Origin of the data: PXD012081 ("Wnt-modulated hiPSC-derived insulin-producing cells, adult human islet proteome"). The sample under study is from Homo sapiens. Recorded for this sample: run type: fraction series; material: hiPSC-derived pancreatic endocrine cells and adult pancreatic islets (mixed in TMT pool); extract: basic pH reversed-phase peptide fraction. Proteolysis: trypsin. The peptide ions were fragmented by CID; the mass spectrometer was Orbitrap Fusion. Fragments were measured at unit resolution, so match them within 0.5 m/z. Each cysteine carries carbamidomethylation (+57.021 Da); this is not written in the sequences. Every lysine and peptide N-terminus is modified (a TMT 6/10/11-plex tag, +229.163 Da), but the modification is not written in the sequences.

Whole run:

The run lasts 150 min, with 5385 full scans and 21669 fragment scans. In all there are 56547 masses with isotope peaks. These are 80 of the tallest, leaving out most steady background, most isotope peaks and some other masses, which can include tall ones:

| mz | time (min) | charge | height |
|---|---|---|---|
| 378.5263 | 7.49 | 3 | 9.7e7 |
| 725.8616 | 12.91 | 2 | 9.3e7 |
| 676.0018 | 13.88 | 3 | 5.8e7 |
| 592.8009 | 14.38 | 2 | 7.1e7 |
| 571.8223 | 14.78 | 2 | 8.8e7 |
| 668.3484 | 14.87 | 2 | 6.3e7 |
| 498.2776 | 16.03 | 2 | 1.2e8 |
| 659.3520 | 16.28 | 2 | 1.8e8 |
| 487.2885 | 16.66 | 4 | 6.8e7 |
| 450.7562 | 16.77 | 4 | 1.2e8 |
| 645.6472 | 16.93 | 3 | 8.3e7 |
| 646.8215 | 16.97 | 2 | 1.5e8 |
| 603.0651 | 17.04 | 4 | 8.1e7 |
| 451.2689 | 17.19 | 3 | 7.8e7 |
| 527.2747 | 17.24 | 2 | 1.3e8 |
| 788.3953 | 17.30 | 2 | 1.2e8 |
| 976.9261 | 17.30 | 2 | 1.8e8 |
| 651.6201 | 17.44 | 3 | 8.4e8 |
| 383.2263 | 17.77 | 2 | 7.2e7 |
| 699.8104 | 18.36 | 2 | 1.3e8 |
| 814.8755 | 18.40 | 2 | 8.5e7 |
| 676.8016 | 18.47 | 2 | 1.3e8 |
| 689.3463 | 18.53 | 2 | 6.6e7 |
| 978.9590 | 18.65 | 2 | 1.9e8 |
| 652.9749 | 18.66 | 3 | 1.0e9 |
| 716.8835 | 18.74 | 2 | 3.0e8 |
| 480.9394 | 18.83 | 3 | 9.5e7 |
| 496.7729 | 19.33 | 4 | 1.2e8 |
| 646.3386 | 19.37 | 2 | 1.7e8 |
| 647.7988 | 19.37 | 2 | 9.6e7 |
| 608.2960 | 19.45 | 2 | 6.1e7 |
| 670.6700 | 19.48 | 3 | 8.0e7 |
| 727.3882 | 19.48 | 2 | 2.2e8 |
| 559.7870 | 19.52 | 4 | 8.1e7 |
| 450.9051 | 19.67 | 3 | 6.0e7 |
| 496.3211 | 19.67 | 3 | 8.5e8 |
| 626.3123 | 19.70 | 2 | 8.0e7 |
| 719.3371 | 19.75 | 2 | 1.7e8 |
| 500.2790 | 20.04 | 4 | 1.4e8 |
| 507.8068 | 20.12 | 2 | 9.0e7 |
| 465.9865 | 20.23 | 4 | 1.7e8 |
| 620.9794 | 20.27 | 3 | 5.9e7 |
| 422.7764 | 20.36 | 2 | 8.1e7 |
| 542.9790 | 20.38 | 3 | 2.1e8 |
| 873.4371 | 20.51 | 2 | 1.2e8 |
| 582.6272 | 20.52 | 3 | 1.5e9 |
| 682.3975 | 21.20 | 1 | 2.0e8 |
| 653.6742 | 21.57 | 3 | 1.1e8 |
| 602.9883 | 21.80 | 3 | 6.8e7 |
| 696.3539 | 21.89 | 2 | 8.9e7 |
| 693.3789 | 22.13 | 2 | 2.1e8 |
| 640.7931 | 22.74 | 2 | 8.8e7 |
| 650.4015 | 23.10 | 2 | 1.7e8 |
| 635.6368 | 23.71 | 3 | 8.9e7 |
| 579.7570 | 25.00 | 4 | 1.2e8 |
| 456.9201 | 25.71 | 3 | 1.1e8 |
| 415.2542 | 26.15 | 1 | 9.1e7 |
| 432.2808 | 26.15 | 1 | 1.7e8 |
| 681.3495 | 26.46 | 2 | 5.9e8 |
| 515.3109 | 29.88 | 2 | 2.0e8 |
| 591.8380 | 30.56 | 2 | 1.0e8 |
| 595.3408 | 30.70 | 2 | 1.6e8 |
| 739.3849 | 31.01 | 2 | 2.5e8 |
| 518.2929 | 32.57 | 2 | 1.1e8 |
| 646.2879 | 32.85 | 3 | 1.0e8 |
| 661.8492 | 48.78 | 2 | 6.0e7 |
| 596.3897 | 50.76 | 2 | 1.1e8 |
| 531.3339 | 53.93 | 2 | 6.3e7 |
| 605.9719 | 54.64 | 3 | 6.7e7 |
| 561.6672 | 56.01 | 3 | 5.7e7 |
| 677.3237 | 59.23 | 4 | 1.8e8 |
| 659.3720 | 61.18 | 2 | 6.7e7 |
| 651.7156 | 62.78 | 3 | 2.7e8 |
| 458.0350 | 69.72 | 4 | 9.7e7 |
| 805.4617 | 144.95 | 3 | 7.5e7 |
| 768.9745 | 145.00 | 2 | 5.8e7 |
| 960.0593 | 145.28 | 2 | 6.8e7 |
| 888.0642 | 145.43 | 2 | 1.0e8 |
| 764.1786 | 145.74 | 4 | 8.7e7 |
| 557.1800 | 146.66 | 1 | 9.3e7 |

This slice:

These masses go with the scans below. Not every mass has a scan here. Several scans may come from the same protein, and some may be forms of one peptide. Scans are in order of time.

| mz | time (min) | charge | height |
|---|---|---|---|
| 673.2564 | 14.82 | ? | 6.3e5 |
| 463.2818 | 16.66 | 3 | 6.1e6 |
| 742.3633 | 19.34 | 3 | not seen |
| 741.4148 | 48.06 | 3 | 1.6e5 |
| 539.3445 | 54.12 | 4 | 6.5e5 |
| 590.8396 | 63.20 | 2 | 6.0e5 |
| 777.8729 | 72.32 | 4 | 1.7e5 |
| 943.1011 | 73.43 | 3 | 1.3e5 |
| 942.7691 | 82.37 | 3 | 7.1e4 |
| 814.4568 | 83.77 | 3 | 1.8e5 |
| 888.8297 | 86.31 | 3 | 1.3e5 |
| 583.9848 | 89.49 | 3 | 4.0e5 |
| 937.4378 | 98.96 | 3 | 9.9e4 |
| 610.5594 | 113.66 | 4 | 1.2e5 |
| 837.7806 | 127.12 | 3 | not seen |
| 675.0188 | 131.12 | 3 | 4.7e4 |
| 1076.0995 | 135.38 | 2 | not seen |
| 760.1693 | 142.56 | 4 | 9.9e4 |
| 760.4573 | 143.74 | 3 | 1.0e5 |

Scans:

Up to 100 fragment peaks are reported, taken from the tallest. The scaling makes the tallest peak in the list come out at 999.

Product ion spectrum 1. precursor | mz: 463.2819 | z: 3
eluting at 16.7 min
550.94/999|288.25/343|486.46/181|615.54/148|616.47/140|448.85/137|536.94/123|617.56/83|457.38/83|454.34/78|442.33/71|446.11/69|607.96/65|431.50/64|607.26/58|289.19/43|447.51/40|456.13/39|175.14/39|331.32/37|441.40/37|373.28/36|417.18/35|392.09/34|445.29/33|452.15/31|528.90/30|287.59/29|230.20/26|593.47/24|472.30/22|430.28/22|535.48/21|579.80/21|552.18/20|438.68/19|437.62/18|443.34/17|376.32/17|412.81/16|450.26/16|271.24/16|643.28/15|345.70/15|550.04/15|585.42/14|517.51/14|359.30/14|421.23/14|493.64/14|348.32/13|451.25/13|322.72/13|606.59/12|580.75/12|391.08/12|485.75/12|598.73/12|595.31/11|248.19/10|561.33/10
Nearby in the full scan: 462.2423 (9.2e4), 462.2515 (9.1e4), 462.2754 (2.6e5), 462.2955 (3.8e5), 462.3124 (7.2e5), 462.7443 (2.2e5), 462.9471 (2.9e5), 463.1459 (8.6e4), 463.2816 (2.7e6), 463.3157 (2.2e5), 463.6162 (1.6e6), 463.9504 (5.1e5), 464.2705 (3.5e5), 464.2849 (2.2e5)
What it could be:
  GKTPEEIR (95%)
From: S-phase kinase-associated protein 1 (SKP1, P63208)
Marked peaks: y1 (175.14), y2 (288.25), y3 (417.18), parent-H2O^3 (457.38), b5^2 (486.46), b6^2 (550.94)

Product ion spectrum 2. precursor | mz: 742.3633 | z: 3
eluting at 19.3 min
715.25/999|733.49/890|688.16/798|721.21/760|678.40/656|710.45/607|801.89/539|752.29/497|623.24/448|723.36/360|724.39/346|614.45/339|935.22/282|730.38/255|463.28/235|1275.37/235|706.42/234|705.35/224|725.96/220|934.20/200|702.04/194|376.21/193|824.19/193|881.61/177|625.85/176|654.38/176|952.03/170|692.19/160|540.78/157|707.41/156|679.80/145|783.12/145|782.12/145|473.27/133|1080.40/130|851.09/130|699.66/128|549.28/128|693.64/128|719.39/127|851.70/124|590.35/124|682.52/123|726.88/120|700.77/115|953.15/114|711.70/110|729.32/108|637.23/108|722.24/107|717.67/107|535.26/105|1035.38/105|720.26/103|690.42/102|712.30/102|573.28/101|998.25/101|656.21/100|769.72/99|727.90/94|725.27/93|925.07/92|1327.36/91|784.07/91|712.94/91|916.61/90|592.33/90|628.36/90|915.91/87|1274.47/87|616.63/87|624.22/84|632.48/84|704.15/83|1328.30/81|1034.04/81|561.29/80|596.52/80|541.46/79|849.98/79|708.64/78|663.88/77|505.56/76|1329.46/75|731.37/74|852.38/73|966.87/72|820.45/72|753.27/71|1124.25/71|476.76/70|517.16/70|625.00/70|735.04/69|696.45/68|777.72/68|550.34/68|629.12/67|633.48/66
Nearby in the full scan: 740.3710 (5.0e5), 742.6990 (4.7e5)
What it could be:
  HSAGELQQM[+15.9949]M[+15.9949]VECSK (99%)
From: Carnitine O-palmitoyltransferase 2, mitochondrial (CPT2, P23786)
Marked peaks: y1 (376.21), y2 (463.28), b7^2 (476.76), b8^2 (540.78), y7^2 (573.28), b9^2 (614.45), y3 (623.24), y3 13C (624.22), y8^2 (637.23), b10^2 (688.16), y4 (752.29), y4 13C (753.27), b12^2 (801.89), y12^2 (851.09), b8 (1080.40)

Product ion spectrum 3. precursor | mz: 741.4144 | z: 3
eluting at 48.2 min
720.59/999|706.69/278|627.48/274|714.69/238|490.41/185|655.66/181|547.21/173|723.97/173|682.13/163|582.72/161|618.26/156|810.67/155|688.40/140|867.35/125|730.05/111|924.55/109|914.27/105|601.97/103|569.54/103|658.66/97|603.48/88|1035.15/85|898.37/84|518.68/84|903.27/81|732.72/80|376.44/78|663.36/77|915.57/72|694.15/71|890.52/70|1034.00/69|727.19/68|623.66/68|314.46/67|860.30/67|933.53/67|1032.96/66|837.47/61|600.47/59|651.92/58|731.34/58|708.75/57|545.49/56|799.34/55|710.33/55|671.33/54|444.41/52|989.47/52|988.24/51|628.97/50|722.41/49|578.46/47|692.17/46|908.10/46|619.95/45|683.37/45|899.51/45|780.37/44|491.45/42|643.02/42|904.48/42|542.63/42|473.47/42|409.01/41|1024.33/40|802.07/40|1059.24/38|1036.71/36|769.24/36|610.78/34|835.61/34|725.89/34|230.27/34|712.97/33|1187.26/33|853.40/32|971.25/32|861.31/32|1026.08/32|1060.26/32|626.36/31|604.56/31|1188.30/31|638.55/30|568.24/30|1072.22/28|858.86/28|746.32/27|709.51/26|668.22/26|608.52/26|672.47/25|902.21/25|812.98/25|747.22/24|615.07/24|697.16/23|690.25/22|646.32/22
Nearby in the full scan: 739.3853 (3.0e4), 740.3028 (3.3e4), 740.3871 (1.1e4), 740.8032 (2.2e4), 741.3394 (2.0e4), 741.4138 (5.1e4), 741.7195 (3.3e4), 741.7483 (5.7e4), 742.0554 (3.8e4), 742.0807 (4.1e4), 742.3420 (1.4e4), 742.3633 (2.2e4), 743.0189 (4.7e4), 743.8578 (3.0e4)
What it could be:
  QALLNEHGAAQEQLNK (99%)
From: Hyaluronan mediated motility receptor (HMMR, O75330)
Marked peaks: y1 (376.44), y2 (490.41), y2 13C (491.45), b7^2 (518.68), b8^2 (547.21), b9^2 (582.72), y3 (603.48), y3 13C (604.56), b10^2 (618.26), a4 (627.48), b4 (655.66), b11^2 (682.13), b13^2 (810.67), b14^2 (867.35), b6 (898.37), b6 13C (899.51)

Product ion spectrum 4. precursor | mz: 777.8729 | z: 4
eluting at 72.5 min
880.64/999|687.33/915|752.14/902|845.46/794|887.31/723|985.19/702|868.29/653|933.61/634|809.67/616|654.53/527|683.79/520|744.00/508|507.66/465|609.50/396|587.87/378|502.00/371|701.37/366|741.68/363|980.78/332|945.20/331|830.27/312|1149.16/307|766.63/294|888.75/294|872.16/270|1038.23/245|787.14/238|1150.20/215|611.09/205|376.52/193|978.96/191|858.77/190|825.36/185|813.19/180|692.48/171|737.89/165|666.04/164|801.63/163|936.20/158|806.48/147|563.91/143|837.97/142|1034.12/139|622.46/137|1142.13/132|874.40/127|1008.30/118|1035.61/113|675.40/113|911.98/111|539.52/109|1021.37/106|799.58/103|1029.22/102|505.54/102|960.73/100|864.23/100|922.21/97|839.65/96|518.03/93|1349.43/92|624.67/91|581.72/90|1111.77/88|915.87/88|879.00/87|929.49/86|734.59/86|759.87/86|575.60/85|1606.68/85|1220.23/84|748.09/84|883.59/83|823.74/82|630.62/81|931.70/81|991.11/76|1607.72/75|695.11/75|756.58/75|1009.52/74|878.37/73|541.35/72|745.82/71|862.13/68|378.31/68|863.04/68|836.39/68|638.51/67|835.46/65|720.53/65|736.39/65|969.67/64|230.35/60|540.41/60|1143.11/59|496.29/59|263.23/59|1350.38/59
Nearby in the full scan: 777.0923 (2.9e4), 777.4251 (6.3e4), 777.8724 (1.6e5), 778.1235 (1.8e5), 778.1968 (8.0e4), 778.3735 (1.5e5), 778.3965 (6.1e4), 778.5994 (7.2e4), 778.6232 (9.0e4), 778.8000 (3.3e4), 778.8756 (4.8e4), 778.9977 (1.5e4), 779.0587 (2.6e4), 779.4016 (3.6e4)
What it could be:
  DTYYDFDAEAADHKQEEDMK (99%)
From: Transcription elongation factor SPT6 (SUPT6H, Q7KZ85)
Marked peaks: y1 (376.52), y2 (507.66), y10^3 (563.91), b3 (609.50), y3 (622.46), y12^3 (630.62), y7^2 (683.79), b14^3 (701.37), y4-NH3 (734.59), y15^3 (741.68), b15^3 (744.00), y8^2 (752.14), b16^3 (787.14), y9^2 (809.67), b18^3 (868.29), y5 or y11^2 (880.64), b5 (887.31), y18^3 (888.75), y12^2 (945.20), y13^2 (980.78), y14^2 (1038.23), y15^2 (1111.77), b12 (1606.68), b12 13C (1607.72)

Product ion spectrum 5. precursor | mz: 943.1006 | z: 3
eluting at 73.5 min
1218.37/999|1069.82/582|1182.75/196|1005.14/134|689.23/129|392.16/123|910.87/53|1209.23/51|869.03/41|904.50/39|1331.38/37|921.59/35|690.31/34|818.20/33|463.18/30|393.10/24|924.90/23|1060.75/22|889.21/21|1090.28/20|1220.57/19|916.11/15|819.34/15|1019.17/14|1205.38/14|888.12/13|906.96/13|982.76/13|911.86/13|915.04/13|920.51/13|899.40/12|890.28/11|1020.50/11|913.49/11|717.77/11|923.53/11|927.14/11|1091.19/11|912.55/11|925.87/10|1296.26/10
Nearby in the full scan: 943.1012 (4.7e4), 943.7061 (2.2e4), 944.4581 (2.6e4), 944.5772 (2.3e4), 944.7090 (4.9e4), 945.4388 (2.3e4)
What it could be:
  LNEGSSAMAN[+0.9840]GMEEKEPEAPEM[+15.9949] as its M+1 isotope (60%)
  LN[+0.9840]EGSSAMANGMEEKEPEAPEM[+15.9949] as its M+1 isotope (5%)
From: Septin-9 (SEPTIN9, Q9UHD8), if the peptide is right
Marked peaks under the best match: y3 (392.16), y3 13C (393.10), y4 (463.18), y6 (689.23), y6 13C (690.31), y7 (818.20), y7 13C (819.34), y13^2 (869.03), y14^2 (904.50), b15^2 or y16^2 (1005.14), b16^2 (1069.82), b18^2 (1182.75), b19-H2O^2 (1209.23), b19^2 (1218.37), b21^2 (1331.38)

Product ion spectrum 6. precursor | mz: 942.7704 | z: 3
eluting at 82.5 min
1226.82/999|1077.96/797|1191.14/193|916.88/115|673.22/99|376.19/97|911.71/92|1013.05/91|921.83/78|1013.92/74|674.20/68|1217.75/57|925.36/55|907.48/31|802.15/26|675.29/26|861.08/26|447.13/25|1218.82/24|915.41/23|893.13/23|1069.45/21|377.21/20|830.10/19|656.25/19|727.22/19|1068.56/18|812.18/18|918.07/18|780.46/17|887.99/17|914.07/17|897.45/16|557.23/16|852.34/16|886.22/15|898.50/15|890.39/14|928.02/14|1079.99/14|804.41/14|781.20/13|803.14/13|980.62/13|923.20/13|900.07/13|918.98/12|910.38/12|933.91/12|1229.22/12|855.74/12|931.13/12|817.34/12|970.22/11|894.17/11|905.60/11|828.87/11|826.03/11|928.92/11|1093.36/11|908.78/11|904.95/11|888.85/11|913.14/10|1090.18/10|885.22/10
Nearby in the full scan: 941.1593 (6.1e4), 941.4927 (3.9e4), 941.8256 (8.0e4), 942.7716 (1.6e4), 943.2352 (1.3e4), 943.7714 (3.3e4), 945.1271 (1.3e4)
What it could be:
  LNEGSSAM[+15.9949]AN[+0.9840]GMEEKEPEAPEM (30%)
  LNEGSSAMAN[+0.9840]GM[+15.9949]EEKEPEAPEM (25%)
Too few site-determining ions to place the modification firmly.
From: Septin-9 (SEPTIN9, Q9UHD8), if the peptide is right
Marked peaks under the best match: y3 (376.19), y3 13C (377.21), y4 (447.13), y6 (673.22), y7 (802.15), y7 13C (803.14), y13^2 (861.08), b15^2 (1013.05), b16^2 (1077.96)

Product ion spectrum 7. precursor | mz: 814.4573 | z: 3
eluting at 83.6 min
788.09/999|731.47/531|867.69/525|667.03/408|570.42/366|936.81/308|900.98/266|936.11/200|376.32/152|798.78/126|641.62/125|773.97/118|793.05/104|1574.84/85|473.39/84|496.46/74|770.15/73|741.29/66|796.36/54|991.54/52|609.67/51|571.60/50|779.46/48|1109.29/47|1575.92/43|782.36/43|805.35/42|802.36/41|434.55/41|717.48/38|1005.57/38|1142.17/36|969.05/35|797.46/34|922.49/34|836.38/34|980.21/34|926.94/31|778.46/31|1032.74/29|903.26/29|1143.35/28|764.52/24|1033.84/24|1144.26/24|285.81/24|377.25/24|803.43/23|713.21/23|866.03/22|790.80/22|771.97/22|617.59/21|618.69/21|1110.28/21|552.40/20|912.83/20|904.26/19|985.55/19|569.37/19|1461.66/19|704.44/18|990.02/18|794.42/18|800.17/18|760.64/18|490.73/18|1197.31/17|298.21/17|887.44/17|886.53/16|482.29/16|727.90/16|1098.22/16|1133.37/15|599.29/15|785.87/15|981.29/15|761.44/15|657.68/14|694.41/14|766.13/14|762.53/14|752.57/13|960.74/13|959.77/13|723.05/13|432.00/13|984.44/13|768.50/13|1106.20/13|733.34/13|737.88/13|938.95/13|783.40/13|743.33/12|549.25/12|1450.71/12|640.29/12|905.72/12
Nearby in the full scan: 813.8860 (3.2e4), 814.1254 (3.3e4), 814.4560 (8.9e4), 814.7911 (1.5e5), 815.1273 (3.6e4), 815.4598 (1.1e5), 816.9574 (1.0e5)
What it could be:
  FKQEPEDELPEAPPK (99%)
From: Lysine-specific demethylase 2B (KDM2B, Q8NHM5)
Marked peaks: y3^2 (285.81), y1 (376.32), y6^2 (434.55), y2 (473.39), b4^2 (496.46), y3 (570.42), y3 13C (571.60), y4 (641.62), b7^2 (667.03), b8^2 (731.47), b9^2 (788.09), y6 (867.69), b11^2 (900.98), b12^2 (936.81), b4 (991.54), b9 (1574.84), b9 13C (1575.92)

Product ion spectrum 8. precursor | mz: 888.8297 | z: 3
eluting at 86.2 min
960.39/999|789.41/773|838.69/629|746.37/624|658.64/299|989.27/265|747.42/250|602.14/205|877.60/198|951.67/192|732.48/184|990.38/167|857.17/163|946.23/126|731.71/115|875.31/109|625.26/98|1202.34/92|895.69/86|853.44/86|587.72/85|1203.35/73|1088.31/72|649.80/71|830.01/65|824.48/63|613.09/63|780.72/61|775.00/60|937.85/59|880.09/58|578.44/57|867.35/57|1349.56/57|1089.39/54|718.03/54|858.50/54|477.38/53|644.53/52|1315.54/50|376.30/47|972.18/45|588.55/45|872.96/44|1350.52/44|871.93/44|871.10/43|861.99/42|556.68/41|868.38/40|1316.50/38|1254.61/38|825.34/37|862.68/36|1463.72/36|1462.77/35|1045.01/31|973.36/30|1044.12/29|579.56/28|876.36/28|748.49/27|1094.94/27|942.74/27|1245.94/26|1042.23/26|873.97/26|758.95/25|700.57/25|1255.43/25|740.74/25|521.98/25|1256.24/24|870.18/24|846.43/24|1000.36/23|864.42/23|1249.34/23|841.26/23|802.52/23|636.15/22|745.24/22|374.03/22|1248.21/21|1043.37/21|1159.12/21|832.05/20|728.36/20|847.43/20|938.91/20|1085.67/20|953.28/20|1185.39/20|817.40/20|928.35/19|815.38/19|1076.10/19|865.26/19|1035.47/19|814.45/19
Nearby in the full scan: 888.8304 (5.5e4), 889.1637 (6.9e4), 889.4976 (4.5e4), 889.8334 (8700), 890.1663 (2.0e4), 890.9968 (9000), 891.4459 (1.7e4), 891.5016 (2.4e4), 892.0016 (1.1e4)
What it could be:
  KINNNCIFNVNEPATTK (99%)
From: Dihydroxyacetone phosphate acyltransferase (GNPAT, O15228)
Marked peaks: y9^2 or b6^2 (602.14), b7^2 (658.64), y11^2 or b8^2 (731.71), y5 (746.37), y5 13C (747.42), b9^2 (789.41), b10^2 (838.69), y6-H2O (857.17), y6 (875.31), y6 13C (876.36), b11^2 (895.69), b4 (928.35), b12^2 (960.39), y7 (989.27), y7 13C (990.38), y8 (1088.31), y8 13C (1089.39), y9 or b6 (1202.34), b7 (1315.54), b7 13C (1316.50), y10 (1349.56), y10 13C (1350.52)

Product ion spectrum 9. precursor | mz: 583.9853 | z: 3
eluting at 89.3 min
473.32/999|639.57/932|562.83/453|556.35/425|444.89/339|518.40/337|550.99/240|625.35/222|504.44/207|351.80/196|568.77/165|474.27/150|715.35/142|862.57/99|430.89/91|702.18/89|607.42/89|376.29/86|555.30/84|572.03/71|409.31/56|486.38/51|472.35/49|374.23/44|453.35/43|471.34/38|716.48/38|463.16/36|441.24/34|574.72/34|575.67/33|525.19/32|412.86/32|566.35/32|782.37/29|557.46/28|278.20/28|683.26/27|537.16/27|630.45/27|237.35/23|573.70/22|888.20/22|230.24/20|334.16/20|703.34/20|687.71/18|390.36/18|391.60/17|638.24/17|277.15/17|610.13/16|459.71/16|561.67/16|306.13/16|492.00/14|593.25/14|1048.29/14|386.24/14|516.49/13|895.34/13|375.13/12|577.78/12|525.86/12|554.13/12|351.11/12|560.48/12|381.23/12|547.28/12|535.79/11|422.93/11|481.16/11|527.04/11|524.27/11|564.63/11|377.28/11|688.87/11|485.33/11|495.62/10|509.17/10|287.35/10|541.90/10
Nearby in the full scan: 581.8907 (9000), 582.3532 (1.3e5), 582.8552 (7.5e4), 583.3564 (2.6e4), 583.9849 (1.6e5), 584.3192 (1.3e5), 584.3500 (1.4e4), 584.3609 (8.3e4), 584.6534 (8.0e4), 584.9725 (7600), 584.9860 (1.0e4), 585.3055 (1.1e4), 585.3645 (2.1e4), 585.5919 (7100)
What it could be:
  TSHM[+15.9949]WFEIPK (98%)
From: Sedoheptulokinase (SHPK, Q9UHJ6)
Marked peaks: y2^2 (237.35), b3^2 (278.20), b4^2 (351.80), y1 (376.29), y1 13C (377.28), b5^2 (444.89), y2 (473.32), y2 13C (474.27), b6^2 (518.40), b3 (555.30), b8-H2O^2 (630.45), b8^2 (639.57), y4 (715.35), y4 13C (716.48), y5 (862.57)

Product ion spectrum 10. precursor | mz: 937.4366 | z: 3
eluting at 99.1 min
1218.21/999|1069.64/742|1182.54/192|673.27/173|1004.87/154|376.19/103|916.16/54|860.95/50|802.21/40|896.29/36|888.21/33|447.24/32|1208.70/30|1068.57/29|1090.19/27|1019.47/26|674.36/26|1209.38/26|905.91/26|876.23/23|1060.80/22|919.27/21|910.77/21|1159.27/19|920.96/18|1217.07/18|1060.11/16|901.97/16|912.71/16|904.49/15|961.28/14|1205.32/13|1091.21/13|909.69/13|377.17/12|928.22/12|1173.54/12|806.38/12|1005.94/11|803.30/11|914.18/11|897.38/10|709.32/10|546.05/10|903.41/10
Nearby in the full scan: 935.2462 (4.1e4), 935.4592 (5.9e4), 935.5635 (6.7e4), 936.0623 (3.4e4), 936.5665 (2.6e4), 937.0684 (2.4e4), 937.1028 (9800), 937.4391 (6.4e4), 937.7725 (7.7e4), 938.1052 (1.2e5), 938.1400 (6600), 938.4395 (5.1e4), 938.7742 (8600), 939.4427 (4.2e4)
What it could be:
  LNEGSSAMAN[+0.9840]GMEEKEPEAPEM (85%)
From: Septin-9 (SEPTIN9, Q9UHD8)
Marked peaks: y3 (376.19), y3 13C (377.17), y4 (447.24), y6 (673.27), y6 13C (674.36), y7 (802.21), y7 13C (803.30), y13^2 (860.95), y14^2 (896.29), b15^2 (1004.87), b8 (1019.47), b16^2 (1069.64), b18^2 (1182.54), b19^2 (1218.21)

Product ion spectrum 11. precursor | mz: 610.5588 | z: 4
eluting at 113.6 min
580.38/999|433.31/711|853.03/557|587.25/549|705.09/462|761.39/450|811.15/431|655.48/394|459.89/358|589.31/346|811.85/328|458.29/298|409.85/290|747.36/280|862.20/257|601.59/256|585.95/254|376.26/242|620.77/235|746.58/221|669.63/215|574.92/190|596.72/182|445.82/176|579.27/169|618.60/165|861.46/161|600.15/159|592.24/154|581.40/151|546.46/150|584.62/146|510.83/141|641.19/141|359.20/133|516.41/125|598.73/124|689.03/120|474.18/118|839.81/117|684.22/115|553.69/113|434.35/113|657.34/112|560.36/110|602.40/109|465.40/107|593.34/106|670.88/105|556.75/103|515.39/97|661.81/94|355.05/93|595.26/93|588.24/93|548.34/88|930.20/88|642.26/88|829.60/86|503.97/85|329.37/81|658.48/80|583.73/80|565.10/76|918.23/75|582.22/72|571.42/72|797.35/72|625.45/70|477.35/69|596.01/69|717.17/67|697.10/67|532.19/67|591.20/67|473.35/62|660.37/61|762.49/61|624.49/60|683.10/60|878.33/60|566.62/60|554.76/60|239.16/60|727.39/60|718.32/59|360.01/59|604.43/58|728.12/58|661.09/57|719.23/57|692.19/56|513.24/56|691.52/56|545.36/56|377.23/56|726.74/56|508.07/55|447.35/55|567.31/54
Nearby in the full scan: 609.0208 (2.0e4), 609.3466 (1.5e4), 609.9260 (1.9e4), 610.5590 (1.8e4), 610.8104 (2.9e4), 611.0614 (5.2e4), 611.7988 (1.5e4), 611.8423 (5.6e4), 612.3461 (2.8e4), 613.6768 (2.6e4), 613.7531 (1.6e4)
What it could be:
  LDEPPHICWDETHFGK (99%)
From: Protein O-mannosyl-transferase 2 (POMT2, Q9UKY4)
Marked peaks: y4^2 or y1-NH3 (359.20), y1 (376.26), y1 13C (377.23), y5^2 (409.85), y2 (433.31), y2 13C (434.35), b2 (458.29), b6^2 (459.89), b7^2 (516.41), y3 (580.38), y3 13C (581.40), b3 (587.25), b3 13C (588.24), y9^2 (705.09), b10^2 (747.36), y10^2 (761.39), b11^2 (811.15), b12-H2O^2 (853.03), b12^2 (862.20)

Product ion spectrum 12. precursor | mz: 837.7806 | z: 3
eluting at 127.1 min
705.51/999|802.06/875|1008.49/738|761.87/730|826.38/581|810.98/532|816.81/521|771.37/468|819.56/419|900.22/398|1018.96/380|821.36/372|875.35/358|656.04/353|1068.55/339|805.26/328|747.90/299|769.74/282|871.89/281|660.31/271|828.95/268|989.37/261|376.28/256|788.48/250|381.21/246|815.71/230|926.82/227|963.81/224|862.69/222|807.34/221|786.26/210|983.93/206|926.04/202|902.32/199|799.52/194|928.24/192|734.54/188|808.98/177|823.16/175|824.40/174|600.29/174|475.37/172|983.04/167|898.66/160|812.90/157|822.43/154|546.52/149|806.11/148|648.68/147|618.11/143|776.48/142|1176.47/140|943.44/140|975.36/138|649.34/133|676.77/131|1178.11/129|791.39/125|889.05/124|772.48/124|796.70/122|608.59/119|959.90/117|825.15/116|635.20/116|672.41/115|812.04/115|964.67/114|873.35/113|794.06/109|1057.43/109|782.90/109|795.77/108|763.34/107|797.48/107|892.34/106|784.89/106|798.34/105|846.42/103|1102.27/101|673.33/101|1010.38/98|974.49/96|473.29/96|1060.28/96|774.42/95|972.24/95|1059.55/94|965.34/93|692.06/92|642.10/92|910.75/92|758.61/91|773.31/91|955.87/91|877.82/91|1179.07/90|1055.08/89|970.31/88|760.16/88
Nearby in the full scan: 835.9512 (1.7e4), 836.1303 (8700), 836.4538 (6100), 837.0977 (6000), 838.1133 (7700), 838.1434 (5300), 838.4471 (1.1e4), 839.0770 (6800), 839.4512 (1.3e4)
What it could be:
  YRPDMPCFLLSNQNAVK (99%)
From: Disks large-associated protein 5 (DLGAP5, Q15398)
Marked peaks: y1 (376.28), y2 (475.37), y3 (546.52), y9^2 (608.59), y4 (660.31), b9^2 (705.51), y11^2 or b10^2 (761.87), y5 (788.48), b11^2 (805.26), b5 (892.34), b6 or y7 (989.37), b15^2 (1018.96), b16^2 (1068.55)

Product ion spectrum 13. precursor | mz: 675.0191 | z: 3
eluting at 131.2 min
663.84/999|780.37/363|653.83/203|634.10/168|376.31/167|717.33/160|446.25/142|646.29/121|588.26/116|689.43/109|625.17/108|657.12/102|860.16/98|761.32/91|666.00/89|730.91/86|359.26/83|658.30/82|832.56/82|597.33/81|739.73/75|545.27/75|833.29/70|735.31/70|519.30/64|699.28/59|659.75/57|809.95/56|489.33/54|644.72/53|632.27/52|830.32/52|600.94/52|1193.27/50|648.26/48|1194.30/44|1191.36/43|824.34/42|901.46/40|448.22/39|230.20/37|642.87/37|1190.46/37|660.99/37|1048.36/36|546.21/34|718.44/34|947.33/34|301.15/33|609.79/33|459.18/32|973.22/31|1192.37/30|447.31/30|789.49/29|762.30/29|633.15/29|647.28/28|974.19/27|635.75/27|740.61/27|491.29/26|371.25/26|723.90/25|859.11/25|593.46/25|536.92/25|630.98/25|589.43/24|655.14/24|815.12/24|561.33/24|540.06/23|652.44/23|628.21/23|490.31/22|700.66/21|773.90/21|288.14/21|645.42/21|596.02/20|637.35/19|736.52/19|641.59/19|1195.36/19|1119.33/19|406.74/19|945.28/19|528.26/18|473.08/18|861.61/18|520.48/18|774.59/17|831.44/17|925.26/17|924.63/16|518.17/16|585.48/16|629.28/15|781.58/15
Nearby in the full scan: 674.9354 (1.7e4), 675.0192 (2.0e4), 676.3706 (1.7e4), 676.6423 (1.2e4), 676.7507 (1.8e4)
What it could be:
  IM[+15.9949]ASSPDMDLATVSALR (99%)
From: Pyrroline-5-carboxylate reductase 1, mitochondrial (PYCR1, P32322)
Marked peaks: y2 (288.14), y3 (359.26), y4 (446.25), y4 13C (447.31), y5 (545.27), y5 13C (546.21), b3 (561.33), b9-H2O^2 (588.26), b9^2 (597.33), y6 (646.29), y6 13C (647.28), b4 (648.26), b10^2 (653.83), b11^2 (689.43), y7 (717.33), y7 13C (718.44), b12-H2O^2 (730.91), b5 (735.31), b13-H2O^2 (780.37), b7 (947.33)

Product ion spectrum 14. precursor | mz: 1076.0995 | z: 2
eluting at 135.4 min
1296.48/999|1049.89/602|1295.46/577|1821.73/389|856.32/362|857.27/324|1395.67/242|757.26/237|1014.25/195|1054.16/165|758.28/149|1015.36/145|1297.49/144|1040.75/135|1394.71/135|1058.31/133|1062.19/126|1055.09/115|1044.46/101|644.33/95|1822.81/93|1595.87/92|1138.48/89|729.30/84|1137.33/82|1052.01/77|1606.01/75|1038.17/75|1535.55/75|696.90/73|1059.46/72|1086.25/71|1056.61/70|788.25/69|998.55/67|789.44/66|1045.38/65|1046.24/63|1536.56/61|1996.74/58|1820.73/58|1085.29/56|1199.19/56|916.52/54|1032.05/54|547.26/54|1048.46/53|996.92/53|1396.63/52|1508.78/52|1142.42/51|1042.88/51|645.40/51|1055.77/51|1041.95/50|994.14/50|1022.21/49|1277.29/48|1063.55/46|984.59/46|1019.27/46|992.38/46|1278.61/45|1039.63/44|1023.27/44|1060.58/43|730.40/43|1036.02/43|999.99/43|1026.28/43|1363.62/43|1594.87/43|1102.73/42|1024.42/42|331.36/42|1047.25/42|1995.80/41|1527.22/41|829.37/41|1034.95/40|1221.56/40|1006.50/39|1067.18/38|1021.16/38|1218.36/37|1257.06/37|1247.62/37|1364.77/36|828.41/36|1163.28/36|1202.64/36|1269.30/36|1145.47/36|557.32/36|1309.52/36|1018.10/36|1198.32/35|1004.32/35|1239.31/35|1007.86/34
What it could be:
  TPESIVPIAPELQPSTSR (99%)
From: Mediator of DNA damage checkpoint protein 1 (MDC1, Q14676)
Marked peaks: y5 (547.26), b3 (557.32), b4 (644.33), b4 13C (645.40), a5 (729.30), b5 (757.26), b5 13C (758.28), y7 (788.25), a6 (828.41), b6 (856.32), y9 (1014.25), y9 13C (1015.36), b8-H2O (1048.46), y10 (1085.29), b9 (1137.33), y12 (1295.46), b11 (1363.62), b11 13C (1364.77), y13 (1394.71), y15 (1594.87), y17 (1820.73)

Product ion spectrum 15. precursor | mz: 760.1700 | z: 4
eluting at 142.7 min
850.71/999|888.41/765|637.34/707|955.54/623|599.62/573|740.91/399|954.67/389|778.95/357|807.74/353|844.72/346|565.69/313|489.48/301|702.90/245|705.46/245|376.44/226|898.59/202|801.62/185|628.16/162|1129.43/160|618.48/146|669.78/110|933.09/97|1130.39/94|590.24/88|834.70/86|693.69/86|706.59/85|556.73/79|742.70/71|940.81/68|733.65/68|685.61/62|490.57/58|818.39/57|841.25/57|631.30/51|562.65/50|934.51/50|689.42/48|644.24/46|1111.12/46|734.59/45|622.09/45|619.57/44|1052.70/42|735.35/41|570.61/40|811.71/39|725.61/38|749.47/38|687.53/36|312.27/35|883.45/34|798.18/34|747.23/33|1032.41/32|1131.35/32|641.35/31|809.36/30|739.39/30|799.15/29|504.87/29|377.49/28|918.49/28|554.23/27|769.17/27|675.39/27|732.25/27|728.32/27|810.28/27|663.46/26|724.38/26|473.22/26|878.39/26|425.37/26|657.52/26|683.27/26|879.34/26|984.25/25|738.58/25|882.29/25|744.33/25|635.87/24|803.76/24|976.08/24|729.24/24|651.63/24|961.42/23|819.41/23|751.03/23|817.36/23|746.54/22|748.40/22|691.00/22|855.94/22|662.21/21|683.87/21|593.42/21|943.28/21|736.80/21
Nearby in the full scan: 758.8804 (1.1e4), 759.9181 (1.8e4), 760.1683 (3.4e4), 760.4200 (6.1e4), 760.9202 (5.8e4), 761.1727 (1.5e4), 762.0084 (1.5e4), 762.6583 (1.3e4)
What it could be:
  SVILEGDREHSSGAQIPVDLSELK (99%)
From: DNA polymerase alpha subunit B (POLA2, Q14181)
Marked peaks: y1 (376.44), y1 13C (377.49), y2 (489.48), y2 13C (490.57), y8^2 (565.69), b15^3 (599.62), y3 (618.48), y3 13C (619.57), b16^3 (637.34), b17^3 (669.78), y4 (705.46), y4 13C (706.59), y5-NH3 or b21-H2O^3 (801.62), b21^3 (807.74), b14^2 (834.70), b22^3 (850.71), b23^3 (888.41), b15^2 (898.59), y8 (1129.43), y8 13C (1130.39)

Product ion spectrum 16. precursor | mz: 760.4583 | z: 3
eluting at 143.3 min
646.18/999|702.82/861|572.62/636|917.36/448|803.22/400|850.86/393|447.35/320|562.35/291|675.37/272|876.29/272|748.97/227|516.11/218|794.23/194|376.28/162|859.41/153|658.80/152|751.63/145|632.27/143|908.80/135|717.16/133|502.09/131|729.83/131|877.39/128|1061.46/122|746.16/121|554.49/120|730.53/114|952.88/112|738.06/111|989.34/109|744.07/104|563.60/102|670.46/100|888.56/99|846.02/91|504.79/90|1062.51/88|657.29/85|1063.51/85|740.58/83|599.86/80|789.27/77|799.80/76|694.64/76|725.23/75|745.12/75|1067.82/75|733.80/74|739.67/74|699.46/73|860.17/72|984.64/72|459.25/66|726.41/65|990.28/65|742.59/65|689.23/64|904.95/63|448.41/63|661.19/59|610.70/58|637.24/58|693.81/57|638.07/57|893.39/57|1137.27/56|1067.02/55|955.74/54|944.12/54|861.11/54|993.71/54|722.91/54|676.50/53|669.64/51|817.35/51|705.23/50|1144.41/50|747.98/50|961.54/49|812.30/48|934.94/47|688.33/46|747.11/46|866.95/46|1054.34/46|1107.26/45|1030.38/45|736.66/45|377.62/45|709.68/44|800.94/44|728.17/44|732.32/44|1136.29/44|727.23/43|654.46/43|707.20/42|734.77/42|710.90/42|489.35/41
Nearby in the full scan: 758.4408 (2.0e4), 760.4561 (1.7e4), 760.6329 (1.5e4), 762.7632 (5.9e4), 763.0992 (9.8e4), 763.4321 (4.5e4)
What it could be:
  EKNSILFLNSLDAK (99%)
From: DnaJ homolog subfamily C member 10 (DNAJC10, Q8IXB1)
Marked peaks: y1 (376.28), y2 (447.35), y2 13C (448.41), y3 (562.35), b6^2 (572.62), b7^2 (646.18), y4 (675.37), y4 13C (676.50), b2-NH3 (699.46), b8^2 (702.82), b10^2 (803.22), y6-NH3 or b11^2 (859.41), b12^2 (917.36)

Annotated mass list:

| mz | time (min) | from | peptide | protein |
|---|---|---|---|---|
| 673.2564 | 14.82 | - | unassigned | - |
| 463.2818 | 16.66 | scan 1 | GKTPEEIR | SKP1 |
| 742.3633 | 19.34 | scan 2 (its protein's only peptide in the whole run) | HSAGELQQM[+15.9949]M[+15.9949]VECSK | CPT2 (rests on one peptide) |
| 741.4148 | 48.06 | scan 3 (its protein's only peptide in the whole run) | QALLNEHGAAQEQLNK | HMMR (rests on one peptide) |
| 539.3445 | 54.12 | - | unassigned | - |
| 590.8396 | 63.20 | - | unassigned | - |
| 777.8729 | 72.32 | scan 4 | DTYYDFDAEAADHKQEEDMK | SUPT6H |
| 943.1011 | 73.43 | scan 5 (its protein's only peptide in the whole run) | LNEGSSAMAN[+0.9840]GMEEKEPEAPEM[+15.9949] as its M+1 isotope (uncertain) | SEPTIN9, if the peptide is right (rests on one peptide) |
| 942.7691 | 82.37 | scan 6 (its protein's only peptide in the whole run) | LNEGSSAM[+15.9949]AN[+0.9840]GMEEKEPEAPEM (only a guess) | SEPTIN9, if the peptide is right (rests on one peptide) |
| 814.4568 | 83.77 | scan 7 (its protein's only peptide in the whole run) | FKQEPEDELPEAPPK | KDM2B (rests on one peptide) |
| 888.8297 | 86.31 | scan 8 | KINNNCIFNVNEPATTK | GNPAT |
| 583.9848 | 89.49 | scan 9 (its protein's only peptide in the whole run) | TSHM[+15.9949]WFEIPK | SHPK (rests on one peptide) |
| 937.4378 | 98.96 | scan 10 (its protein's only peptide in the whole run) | LNEGSSAMAN[+0.9840]GMEEKEPEAPEM | SEPTIN9 (rests on one peptide) |
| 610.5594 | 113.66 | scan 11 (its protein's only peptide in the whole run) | LDEPPHICWDETHFGK | POMT2 (rests on one peptide) |
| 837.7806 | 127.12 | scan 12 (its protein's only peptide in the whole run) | YRPDMPCFLLSNQNAVK | DLGAP5 (rests on one peptide) |
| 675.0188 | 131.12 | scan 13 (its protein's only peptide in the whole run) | IM[+15.9949]ASSPDMDLATVSALR | PYCR1 (rests on one peptide) |
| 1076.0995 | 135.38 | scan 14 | TPESIVPIAPELQPSTSR | MDC1 |
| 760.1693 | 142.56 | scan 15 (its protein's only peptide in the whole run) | SVILEGDREHSSGAQIPVDLSELK | POLA2 (rests on one peptide) |
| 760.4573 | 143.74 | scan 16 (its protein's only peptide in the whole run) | EKNSILFLNSLDAK | DNAJC10 (rests on one peptide) |